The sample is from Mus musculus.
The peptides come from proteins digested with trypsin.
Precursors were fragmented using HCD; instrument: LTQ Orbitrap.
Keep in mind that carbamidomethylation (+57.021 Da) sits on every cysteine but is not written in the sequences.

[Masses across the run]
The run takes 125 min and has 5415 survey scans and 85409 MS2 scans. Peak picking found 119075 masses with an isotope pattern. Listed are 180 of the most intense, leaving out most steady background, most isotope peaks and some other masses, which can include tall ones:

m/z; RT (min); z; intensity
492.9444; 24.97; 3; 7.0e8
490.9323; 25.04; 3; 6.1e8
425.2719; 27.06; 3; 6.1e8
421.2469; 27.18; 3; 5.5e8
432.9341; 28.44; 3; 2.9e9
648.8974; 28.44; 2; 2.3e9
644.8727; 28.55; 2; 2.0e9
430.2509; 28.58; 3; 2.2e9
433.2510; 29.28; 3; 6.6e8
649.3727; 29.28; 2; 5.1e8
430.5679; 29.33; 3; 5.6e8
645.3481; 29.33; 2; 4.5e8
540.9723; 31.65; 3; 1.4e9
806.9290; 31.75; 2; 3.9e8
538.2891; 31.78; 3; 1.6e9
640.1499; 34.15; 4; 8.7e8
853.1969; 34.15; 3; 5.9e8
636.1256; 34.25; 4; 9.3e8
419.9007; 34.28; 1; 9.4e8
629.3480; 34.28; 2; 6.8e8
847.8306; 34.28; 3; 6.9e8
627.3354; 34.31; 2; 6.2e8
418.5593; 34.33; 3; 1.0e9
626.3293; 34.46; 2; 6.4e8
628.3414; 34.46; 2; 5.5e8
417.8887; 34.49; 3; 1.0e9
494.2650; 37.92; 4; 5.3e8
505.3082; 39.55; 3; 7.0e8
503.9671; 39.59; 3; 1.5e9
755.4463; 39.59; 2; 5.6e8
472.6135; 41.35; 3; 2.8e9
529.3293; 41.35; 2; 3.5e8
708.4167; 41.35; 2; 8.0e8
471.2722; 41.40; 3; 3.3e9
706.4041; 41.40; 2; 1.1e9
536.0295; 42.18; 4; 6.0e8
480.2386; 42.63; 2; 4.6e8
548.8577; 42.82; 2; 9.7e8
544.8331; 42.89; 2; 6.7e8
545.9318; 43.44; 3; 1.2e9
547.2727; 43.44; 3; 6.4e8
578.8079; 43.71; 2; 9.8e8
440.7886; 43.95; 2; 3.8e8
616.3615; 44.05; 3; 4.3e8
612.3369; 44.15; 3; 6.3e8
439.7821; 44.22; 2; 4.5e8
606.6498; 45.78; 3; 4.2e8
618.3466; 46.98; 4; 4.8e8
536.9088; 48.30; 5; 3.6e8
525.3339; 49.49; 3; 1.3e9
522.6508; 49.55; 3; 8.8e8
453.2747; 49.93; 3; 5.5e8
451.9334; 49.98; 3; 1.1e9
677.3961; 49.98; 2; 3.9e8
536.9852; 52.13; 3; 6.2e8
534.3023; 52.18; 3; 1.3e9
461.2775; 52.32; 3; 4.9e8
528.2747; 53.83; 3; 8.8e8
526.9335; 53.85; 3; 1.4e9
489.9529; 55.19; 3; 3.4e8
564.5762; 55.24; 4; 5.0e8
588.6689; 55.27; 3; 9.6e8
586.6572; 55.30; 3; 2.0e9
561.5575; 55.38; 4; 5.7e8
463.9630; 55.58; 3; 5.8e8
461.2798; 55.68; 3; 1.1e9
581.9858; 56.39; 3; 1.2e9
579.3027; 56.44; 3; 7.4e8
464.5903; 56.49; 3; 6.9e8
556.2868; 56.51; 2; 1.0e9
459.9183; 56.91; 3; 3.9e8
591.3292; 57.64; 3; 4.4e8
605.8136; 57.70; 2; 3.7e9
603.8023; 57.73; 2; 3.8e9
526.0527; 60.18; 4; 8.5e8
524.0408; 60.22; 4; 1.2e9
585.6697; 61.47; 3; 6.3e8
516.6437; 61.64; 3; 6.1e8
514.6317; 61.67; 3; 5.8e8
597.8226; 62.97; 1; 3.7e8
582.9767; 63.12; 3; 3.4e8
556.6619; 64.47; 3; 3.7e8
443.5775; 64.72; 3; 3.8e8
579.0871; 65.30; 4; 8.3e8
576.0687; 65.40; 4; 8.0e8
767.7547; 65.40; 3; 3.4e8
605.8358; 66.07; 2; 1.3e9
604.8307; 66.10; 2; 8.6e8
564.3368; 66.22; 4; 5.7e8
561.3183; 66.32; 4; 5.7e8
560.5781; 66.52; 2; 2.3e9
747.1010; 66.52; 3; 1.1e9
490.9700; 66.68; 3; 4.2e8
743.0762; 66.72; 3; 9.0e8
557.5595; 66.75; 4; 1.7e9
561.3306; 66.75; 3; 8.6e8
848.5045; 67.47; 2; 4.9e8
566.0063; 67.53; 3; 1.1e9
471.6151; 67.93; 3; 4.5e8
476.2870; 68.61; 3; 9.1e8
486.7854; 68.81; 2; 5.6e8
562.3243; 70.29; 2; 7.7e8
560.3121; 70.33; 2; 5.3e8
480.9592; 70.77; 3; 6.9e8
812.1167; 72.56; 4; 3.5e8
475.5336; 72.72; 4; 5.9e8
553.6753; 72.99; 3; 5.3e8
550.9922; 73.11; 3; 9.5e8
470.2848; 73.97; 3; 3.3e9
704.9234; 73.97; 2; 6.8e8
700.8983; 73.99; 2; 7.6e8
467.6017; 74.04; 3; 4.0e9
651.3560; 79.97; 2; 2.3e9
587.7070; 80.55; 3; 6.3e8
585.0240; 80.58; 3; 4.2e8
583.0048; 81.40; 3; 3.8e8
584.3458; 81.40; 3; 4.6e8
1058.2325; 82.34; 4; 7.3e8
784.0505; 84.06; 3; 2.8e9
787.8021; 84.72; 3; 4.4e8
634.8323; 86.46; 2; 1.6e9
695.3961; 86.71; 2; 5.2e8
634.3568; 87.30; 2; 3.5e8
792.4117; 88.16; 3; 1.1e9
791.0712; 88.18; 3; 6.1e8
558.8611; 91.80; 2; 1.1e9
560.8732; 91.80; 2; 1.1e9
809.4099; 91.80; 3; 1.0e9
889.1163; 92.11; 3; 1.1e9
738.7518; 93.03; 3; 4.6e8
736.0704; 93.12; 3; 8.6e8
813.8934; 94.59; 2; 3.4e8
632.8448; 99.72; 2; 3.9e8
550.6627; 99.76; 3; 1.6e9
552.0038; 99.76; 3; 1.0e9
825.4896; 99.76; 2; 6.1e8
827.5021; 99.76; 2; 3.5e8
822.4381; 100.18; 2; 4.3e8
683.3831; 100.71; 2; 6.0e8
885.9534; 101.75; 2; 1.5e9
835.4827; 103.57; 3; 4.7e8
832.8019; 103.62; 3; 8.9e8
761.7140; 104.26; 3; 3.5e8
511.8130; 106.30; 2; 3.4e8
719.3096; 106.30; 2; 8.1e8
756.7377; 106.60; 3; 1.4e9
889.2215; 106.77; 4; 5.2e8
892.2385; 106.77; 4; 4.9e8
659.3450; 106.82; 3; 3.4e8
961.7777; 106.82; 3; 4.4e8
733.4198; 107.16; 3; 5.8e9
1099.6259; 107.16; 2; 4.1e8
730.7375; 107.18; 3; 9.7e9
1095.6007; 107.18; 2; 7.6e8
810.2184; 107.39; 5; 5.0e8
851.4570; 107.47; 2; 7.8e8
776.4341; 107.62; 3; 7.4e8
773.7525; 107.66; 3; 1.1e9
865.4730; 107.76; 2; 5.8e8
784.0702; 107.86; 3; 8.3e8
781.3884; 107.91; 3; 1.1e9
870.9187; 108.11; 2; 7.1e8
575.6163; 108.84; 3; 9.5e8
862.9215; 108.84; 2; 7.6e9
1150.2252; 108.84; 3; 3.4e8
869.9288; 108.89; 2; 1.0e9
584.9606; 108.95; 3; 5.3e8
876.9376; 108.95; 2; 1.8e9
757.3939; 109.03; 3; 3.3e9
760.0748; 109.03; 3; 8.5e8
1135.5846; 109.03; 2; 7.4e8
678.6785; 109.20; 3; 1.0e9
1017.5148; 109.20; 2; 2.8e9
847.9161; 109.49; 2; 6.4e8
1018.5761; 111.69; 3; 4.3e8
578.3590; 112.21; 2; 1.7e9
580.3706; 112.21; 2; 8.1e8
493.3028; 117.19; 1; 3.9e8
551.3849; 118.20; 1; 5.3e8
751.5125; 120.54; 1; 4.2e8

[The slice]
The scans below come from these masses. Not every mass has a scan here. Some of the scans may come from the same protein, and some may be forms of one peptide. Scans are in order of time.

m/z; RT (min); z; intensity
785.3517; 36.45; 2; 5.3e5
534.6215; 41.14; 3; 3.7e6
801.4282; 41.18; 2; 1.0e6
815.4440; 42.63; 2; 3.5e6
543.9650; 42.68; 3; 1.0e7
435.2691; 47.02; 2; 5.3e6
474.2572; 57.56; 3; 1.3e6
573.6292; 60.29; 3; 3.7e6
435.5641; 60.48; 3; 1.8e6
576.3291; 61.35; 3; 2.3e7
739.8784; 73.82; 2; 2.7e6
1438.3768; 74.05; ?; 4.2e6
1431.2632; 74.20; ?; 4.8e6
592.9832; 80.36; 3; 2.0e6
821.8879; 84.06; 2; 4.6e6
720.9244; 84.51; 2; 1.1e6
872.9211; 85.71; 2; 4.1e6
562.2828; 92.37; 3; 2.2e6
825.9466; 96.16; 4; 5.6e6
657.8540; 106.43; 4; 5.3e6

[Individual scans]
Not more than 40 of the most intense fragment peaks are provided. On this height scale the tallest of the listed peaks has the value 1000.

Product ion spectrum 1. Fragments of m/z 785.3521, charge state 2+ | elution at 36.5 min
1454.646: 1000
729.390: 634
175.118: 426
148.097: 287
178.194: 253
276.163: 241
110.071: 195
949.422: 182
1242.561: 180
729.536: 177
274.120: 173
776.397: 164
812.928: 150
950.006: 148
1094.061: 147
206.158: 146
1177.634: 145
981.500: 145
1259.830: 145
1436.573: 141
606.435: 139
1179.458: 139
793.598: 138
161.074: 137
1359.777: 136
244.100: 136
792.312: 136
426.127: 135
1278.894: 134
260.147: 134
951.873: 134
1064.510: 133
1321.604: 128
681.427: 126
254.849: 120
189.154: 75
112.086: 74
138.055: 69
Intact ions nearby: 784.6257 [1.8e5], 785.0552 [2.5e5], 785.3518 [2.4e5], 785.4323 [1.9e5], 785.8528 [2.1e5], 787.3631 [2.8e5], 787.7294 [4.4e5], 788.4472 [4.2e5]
Ion assignments: y1 at 175.118 | y2 at 276.163 | y6 at 729.390 | y10 at 1242.561 | y12 at 1454.646 | y9-H2O at 1064.510 | imm(H) at 110.071 | imm(R-NH3) at 112.086
Ranked matches:
1) [+28.0313]-SPDCTHDNPLETR - toss-up, 40%
Protein: Sodium/potassium-transporting ATPase subunit alpha-3 (Atp1a3, Q6PIC6), if the peptide is right

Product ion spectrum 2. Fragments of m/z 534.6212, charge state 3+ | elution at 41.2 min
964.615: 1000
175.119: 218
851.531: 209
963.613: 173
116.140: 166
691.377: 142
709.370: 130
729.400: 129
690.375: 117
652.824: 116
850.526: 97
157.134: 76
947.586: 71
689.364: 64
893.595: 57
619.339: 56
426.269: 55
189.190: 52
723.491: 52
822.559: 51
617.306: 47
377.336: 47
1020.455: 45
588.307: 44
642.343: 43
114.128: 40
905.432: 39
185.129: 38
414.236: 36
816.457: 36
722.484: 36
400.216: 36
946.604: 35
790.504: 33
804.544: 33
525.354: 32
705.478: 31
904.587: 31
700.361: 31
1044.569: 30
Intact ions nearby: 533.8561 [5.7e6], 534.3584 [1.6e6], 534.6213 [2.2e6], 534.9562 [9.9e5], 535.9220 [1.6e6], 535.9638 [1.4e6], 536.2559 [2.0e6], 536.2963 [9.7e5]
Ion assignments: y1 at 175.119 | y5 at 588.307 | y6 at 689.364 | y8 at 905.432 | y9 at 1020.455 | y11²⁺ at 617.306 | y12²⁺ at 652.824 | y13²⁺ at 709.370 | b2 at 185.129 | b5 at 426.269 | y13-H2O²⁺ at 700.361 | a2 at 157.134 | internal AGK[+28.0313]D at 400.216
Ranked matches:
1) ALLAGK[+28.0313]DSETGENIR - very likely, 90%
Protein: Stress-70 protein, mitochondrial (Hspa9, P38647)

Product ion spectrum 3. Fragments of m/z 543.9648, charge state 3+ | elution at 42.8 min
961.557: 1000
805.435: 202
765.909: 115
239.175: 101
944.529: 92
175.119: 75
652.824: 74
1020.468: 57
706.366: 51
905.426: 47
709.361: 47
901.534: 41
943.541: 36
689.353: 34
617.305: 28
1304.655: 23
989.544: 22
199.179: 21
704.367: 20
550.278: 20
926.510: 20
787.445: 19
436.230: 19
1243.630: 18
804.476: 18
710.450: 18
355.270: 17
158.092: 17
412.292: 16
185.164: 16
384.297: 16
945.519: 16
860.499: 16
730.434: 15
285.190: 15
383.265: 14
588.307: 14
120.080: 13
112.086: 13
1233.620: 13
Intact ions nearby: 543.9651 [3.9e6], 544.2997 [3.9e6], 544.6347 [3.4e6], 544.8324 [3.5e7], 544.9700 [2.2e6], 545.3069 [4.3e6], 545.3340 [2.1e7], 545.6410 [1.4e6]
Relative to scan 2, the neutral mass is about 28.03 Da heavier. Recurring here: that scan's y1, y5, y6, y8, y9, y11²⁺, y12²⁺ and y13²⁺.
Ion assignments: y1 at 175.119 | y5 at 588.307 | y6 at 689.353 | y8 at 905.426 | y9 at 1020.468 | y11 at 1233.620 | y11²⁺ at 617.305 | y12 at 1304.655 | y12²⁺ at 652.824 | y13²⁺ at 709.361 | y14²⁺ at 765.909 | y1-NH3 at 158.092 | a2 at 185.164 | internal AGK[+28.0313] at 285.190 | imm(R-NH3) at 112.086
Ranked matches:
1) [+28.0313]-ALLAGK[+28.0313]DSETGENIR - very likely, 90%
Protein: Stress-70 protein, mitochondrial (Hspa9, P38647)

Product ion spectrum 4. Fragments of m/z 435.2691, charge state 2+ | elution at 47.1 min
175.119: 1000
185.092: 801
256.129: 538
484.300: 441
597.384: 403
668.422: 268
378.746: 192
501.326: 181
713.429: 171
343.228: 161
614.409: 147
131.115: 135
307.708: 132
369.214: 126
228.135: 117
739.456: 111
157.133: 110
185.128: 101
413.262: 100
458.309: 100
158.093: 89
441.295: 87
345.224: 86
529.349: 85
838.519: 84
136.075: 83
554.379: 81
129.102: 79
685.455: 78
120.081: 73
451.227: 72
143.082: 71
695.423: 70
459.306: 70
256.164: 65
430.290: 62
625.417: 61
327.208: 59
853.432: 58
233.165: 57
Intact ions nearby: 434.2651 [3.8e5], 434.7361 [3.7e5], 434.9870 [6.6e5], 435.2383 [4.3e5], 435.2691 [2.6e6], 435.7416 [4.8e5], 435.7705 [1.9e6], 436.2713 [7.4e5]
Ion assignments: y1 at 175.119 | y3 at 430.290 | y4 at 501.326 | y5 at 614.409 | y5²⁺ at 307.708 | y6²⁺ at 343.228 | y7²⁺ at 378.746 | b2 at 185.092 | b3 at 256.129 | b4 at 369.214 | b7 at 695.423 | y1-NH3 at 158.093 | y3-NH3 at 413.262 | y4-NH3 at 484.300 | y5-NH3 at 597.384 | y6-NH3 at 668.422 | y7-NH3 at 739.456 | a3 at 228.135 | internal AA at 143.082 | internal AL-CO at 157.133 | internal AL at 185.128 | internal AAL at 256.164
Ranked matches:
1) [+42.0106]-AAALAVRR - near certain, 99%
Protein: Proteasome subunit beta type-6 (Psmb6, Q60692)

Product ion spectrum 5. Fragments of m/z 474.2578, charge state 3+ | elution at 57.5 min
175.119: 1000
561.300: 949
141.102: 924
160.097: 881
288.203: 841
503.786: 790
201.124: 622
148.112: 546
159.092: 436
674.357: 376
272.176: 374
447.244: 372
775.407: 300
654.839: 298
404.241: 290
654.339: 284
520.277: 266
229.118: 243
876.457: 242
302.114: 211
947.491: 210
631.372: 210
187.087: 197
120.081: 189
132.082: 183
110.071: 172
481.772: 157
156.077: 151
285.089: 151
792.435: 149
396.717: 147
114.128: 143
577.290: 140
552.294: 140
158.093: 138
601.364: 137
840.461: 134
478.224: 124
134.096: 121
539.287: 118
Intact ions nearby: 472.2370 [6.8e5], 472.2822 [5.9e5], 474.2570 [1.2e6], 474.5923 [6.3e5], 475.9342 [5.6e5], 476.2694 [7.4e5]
Ion assignments: y1 at 175.119 | y7 at 792.435 | y7²⁺ at 396.717 | y8²⁺ at 447.244 | y9²⁺ at 503.786 | y10²⁺ at 561.300 | y11²⁺ at 654.339 | y1-NH3 at 158.093 | y6-NH3 at 674.357 | y7-NH3 at 775.407 | y8-NH3 at 876.457 | y10-H2O²⁺ at 552.294 | a2 at 272.176 | internal DL-CO at 201.124 | internal DL at 229.118 | internal WD at 302.114 | imm(W) at 159.092 | y11²⁺ isotope at 654.839
Ranked matches:
1) LWDLTTGTTTRR - near certain, 99%
Protein: Small ribosomal subunit protein RACK1 (Rack1, P68040)

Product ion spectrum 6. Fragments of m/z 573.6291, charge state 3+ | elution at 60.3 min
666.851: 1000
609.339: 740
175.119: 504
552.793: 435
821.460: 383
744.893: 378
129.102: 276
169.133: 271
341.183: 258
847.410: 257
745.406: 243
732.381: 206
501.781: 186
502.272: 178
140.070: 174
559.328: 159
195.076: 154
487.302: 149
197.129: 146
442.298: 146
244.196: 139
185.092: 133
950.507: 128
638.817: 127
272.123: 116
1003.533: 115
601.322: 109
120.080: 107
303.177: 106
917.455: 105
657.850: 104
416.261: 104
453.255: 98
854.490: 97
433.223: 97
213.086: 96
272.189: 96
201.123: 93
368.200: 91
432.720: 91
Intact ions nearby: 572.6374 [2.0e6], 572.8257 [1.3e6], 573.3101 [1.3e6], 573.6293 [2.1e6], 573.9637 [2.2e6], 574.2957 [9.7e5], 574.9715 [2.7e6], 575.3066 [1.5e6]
Ion assignments: y1 at 175.119 | y2 at 303.177 | y3 at 416.261 | y4 at 487.302 | y6 at 732.381 | y7 at 847.410 | y8 at 1003.533 | y8²⁺ at 502.272 | y9²⁺ at 552.793 | y10²⁺ at 609.339 | y11²⁺ at 666.851 | y13²⁺ at 744.893 | y11-H2O²⁺ at 657.850 | b2-H2O at 213.086 | internal GVD at 272.123
Ranked matches:
1) ETGVDLTK[+28.0313]DNMALQR - very likely, 90%
Protein: Stress-70 protein, mitochondrial (Hspa9, P38647)

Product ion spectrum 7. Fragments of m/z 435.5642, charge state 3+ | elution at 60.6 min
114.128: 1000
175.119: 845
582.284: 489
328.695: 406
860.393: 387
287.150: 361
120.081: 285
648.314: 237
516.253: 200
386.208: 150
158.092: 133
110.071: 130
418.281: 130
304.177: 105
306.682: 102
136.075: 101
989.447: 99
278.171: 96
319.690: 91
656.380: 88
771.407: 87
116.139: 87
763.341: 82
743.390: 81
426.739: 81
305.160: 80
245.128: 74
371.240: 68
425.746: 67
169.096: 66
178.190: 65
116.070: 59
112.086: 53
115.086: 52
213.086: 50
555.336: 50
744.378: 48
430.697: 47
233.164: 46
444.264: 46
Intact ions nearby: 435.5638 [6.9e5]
Ion assignments: y1 at 175.119 | y5 at 648.314 | y6 at 763.341 | y7 at 860.393 | y7²⁺ at 430.697 | y9²⁺ at 582.284 | y1-NH3 at 158.092 | a1 at 114.128 | internal PD at 213.086 | internal FR at 304.177 | internal FRPD at 516.253 | imm(R-NH3) at 112.086 | imm(F) at 120.081
Ranked matches:
1) [+28.0313]-LFRPDLNMDR - very likely, 90%
Protein: Branched-chain-amino-acid aminotransferase, cytosolic (Bcat1, P24288)

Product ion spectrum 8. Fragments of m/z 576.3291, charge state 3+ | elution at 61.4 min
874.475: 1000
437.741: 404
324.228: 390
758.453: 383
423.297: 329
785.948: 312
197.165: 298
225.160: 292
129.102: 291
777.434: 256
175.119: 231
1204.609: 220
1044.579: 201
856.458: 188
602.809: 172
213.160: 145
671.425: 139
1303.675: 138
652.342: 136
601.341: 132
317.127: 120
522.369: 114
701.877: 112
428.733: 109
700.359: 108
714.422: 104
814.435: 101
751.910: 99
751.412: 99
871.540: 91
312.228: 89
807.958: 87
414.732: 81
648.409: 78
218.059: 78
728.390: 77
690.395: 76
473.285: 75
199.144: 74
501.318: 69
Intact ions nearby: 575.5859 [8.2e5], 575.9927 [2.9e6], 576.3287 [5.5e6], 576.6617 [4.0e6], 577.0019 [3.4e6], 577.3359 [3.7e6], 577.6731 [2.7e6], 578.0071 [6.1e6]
Ion assignments: y1 at 175.119 | y4 at 501.318 | y6 at 671.425 | y7 at 758.453 | y8 at 871.540 | y15²⁺ at 785.948 | b7 at 728.390 | b8 at 856.458 | b8²⁺ at 428.733 | y15-NH3²⁺ at 777.434 | a1 at 129.102
Ranked matches:
1) [+28.0313]-QATK[+28.0313]DAGQISGLNVLR - toss-up, 40%
Protein: Stress-70 protein, mitochondrial (Hspa9, P38647), if the peptide is right

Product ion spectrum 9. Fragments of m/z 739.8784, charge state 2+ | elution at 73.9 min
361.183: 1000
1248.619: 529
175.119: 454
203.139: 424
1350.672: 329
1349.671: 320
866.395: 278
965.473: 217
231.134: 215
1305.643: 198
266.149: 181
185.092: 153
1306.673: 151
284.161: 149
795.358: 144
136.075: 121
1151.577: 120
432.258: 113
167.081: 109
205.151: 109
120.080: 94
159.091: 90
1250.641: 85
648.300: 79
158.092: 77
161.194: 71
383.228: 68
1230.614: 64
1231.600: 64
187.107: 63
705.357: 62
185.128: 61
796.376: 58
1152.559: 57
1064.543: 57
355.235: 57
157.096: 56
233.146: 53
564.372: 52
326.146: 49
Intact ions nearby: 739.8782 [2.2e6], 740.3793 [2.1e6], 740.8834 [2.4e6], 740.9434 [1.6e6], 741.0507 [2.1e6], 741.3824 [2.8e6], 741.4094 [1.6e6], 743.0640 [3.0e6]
Ion assignments: y1 at 175.119 | y3 at 361.183 | y6 at 648.300 | y7 at 795.358 | y8 at 866.395 | y9 at 965.473 | y10 at 1064.543 | y11 at 1151.577 | y12 at 1248.619 | y13 at 1349.671 | b2 at 231.134 | y1-NH3 at 158.092 | y12-H2O at 1230.614 | y12-NH3 at 1231.600 | a2 at 203.139 | internal PS-CO at 157.096 | internal PS-H2O at 167.081 | internal PS at 185.092 | internal SV at 187.107 | internal PSV-H2O at 266.149 | internal PSV at 284.161 | internal PSVV at 383.228 | imm(F) at 120.080 | y13 isotope at 1350.672
Ranked matches:
1) [+28.0313]-TTPSVVAFTADGER - very likely, 90%
Protein: Stress-70 protein, mitochondrial (Hspa9, P38647)

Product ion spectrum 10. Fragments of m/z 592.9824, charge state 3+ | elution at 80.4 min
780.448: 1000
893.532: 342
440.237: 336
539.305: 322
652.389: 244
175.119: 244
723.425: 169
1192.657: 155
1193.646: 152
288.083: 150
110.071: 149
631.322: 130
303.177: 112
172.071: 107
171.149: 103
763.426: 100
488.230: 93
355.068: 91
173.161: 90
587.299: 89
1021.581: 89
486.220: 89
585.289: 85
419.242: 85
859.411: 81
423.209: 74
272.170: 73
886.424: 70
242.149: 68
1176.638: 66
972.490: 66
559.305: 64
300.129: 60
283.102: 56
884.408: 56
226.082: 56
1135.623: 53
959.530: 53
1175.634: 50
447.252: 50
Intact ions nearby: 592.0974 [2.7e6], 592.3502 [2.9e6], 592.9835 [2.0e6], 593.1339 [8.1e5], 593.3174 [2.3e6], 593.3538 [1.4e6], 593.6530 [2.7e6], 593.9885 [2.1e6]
Ion assignments: no assignments
Ranked matches: unidentified

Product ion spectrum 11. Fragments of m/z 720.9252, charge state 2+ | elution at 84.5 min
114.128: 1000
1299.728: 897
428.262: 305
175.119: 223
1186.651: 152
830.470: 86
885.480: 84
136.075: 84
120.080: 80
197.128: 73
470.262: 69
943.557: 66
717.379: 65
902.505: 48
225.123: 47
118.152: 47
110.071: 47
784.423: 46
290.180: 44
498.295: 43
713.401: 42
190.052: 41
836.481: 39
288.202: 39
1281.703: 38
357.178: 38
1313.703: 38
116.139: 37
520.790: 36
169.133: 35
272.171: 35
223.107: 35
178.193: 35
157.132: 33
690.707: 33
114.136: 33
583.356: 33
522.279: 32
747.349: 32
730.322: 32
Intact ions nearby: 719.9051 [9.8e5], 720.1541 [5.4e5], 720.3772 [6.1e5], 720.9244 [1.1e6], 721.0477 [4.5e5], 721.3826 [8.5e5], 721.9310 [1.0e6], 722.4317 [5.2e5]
Ion assignments: y1 at 175.119 | y6 at 717.379 | y7 at 830.470 | y8 at 943.557 | y10 at 1186.651 | y11 at 1299.728 | b4 at 498.295 | y11-H2O at 1281.703 | a1 at 114.128 | internal INE at 357.178 | internal INEL at 470.262
Ranked matches:
1) [+28.0313]-IINELILTAQER - very likely, 90%
Protein: Far upstream element (FUSE) binding protein 3 (Fubp3, Q3TIX6)

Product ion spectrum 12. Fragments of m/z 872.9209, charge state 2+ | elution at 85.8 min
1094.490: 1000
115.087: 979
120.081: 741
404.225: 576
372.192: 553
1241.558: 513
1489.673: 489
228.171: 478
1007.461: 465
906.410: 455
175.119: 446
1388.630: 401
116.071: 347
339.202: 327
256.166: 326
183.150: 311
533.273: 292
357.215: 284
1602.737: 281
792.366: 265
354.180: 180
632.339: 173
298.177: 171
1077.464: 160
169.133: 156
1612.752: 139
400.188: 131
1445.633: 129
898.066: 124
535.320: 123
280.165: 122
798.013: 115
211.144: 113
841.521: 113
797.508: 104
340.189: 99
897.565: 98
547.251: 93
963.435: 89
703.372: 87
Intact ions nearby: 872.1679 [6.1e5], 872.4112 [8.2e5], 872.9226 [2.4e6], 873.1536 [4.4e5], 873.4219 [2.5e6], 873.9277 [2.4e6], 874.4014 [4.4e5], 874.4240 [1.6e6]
Ion assignments: y1 at 175.119 | y4 at 404.225 | y5 at 533.273 | y6 at 632.339 | y7 at 792.366 | y8 at 906.410 | y9 at 1007.461 | y10 at 1094.490 | y11 at 1241.558 | y12 at 1388.630 | y13 at 1489.673 | b2 at 256.166 | b3 at 357.215 | y10-NH3 at 1077.464 | b3-H2O at 339.202 | b3-NH3 at 340.189 | a1 at 115.087 | a2 at 228.171 | imm(F) at 120.081
Ranked matches:
1) [+28.0313]-NITFFSTNCVEGTAR - very likely, 90%
Protein: Sodium/potassium-transporting ATPase subunit alpha-3 (Atp1a3, Q6PIC6)

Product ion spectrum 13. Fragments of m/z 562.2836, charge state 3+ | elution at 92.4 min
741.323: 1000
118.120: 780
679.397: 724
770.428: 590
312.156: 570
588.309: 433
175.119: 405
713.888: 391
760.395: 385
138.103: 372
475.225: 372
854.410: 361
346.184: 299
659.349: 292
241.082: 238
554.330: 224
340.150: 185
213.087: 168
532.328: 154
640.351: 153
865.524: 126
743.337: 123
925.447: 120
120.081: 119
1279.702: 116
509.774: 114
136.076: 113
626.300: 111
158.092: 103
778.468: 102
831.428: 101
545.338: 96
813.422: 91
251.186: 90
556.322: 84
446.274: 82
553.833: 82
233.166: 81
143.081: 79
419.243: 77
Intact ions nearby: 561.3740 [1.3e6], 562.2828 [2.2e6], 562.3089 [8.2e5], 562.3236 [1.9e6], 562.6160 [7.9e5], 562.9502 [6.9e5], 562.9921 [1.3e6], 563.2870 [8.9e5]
Ion assignments: y1 at 175.119 | y3 at 346.184 | y4 at 475.225 | y5 at 588.309 | y6 at 659.349 | y7 at 760.395 | y8 at 831.428 | b5 at 626.300 | b6 at 741.323 | b7 at 854.410 | b8 at 925.447 | y1-NH3 at 158.092 | y8-H2O at 813.422 | a1 at 138.103 | a2 at 251.186
Ranked matches:
1) [+28.0313]-HLTMDDLATALEGNR - very likely, 90%
Protein: Branched-chain-amino-acid aminotransferase, cytosolic (Bcat1, P24288)

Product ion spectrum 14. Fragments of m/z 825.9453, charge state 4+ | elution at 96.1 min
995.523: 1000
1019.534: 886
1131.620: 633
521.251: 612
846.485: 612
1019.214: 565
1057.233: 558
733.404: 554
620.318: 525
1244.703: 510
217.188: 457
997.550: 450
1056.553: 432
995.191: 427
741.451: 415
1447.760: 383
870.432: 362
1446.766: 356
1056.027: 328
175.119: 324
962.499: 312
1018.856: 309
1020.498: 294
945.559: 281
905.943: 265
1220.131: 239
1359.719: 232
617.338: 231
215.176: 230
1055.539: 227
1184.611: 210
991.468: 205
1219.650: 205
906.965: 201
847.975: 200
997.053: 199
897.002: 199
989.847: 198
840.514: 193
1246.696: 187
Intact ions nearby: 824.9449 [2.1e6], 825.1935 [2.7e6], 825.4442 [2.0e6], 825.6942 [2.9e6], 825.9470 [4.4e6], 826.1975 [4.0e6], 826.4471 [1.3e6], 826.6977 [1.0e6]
Ion assignments: y1 at 175.119 | y5 at 521.251 | y6 at 620.318 | y7 at 733.404 | y8 at 846.485 | y9 at 945.559 | y11 at 1131.620 | y12 at 1244.703 | y13 at 1359.719 | y14 at 1446.766 | y17²⁺ at 897.002 | y19²⁺ at 997.053 | y23²⁺ at 1219.650 | y27³⁺ at 995.191 | y28³⁺ at 1018.856 | y29³⁺ at 1056.553 | internal PCQK[+32.0564]A at 617.338 | y27³⁺ isotope at 995.523 | y19²⁺ isotope at 997.550 | y14 isotope at 1447.760
Ranked matches:
1) [+32.0564]-TIAPCQK[+32.0564]AMQDAEVSK[+32.0564]SDIGEVILVGGMTR - very likely, 90%
Protein: Stress-70 protein, mitochondrial (Hspa9, P38647)

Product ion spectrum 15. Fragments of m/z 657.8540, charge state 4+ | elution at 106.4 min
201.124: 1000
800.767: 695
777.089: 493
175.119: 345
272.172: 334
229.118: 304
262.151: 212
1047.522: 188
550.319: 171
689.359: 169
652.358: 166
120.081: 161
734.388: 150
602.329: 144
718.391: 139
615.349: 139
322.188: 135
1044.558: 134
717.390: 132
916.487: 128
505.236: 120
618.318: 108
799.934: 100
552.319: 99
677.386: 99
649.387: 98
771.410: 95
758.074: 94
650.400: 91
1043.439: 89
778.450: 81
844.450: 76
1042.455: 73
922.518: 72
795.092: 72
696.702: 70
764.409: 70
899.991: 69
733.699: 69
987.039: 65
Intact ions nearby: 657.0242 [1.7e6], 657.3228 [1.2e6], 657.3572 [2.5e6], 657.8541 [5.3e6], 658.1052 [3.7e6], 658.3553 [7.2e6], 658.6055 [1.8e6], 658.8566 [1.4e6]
Ion assignments: y1 at 175.119 | y5 at 602.329 | y6 at 689.359 | y8 at 916.487 | y9 at 1047.522 | y14²⁺ at 844.450 | y15²⁺ at 922.518 | y15³⁺ at 615.349 | y16²⁺ at 987.039 | y17²⁺ at 1044.558 | y17³⁺ at 696.702 | y18³⁺ at 734.388 | y19³⁺ at 758.074 | y20³⁺ at 777.089 | y21³⁺ at 800.767 | b2 at 229.118 | y13-NH3²⁺ at 771.410 | a2 at 201.124
Ranked matches:
1) DLAGALDEK[+28.0313]ELIEK[+28.0313]MNLSAIQDR - very likely, 85%
Protein: ADP-ribosylation factor-like protein 8A (Arl8a, Q8VEH3)

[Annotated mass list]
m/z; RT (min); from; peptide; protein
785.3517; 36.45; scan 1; [+28.0313]-SPDCTHDNPLETR (only a guess); Atp1a3, if the peptide is right
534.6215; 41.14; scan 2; ALLAGK[+28.0313]DSETGENIR; Hspa9
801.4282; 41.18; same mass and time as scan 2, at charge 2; ALLAGK[+28.0313]DSETGENIR; Hspa9
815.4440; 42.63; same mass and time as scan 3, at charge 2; [+28.0313]-ALLAGK[+28.0313]DSETGENIR; Hspa9
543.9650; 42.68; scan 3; [+28.0313]-ALLAGK[+28.0313]DSETGENIR; Hspa9
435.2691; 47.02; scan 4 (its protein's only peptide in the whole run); [+42.0106]-AAALAVRR; Psmb6 (rests on one peptide)
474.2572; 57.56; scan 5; LWDLTTGTTTRR; Rack1
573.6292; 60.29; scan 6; ETGVDLTK[+28.0313]DNMALQR; Hspa9
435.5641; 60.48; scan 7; [+28.0313]-LFRPDLNMDR; Bcat1
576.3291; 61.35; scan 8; [+28.0313]-QATK[+28.0313]DAGQISGLNVLR (only a guess); Hspa9, if the peptide is right
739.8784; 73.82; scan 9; [+28.0313]-TTPSVVAFTADGER; Hspa9
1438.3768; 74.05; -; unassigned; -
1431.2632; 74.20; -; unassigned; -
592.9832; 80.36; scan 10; unassigned; -
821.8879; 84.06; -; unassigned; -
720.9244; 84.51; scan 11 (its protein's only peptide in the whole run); [+28.0313]-IINELILTAQER; Fubp3 (rests on one peptide)
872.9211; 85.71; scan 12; [+28.0313]-NITFFSTNCVEGTAR; Atp1a3
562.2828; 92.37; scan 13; [+28.0313]-HLTMDDLATALEGNR; Bcat1
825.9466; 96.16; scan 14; [+32.0564]-TIAPCQK[+32.0564]AMQDAEVSK[+32.0564]SDIGEVILVGGMTR; Hspa9
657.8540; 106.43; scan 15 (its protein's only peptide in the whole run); DLAGALDEK[+28.0313]ELIEK[+28.0313]MNLSAIQDR; Arl8a (rests on one peptide)

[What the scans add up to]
- Scans 2, 3, 6, 9 and 14: 4 peptides of Stress-70 protein, mitochondrial (Hspa9, P38647). These scans cover residues 86-99, 293-307, 362-391 and 620-634 of its 679 residues. Scan 8 may belong here too.
- Scans 7 and 13: 2 peptides of Branched-chain-amino-acid aminotransferase, cytosolic (Bcat1, P24288). These scans cover residues 110-119 and 310-324 of its 386 residues.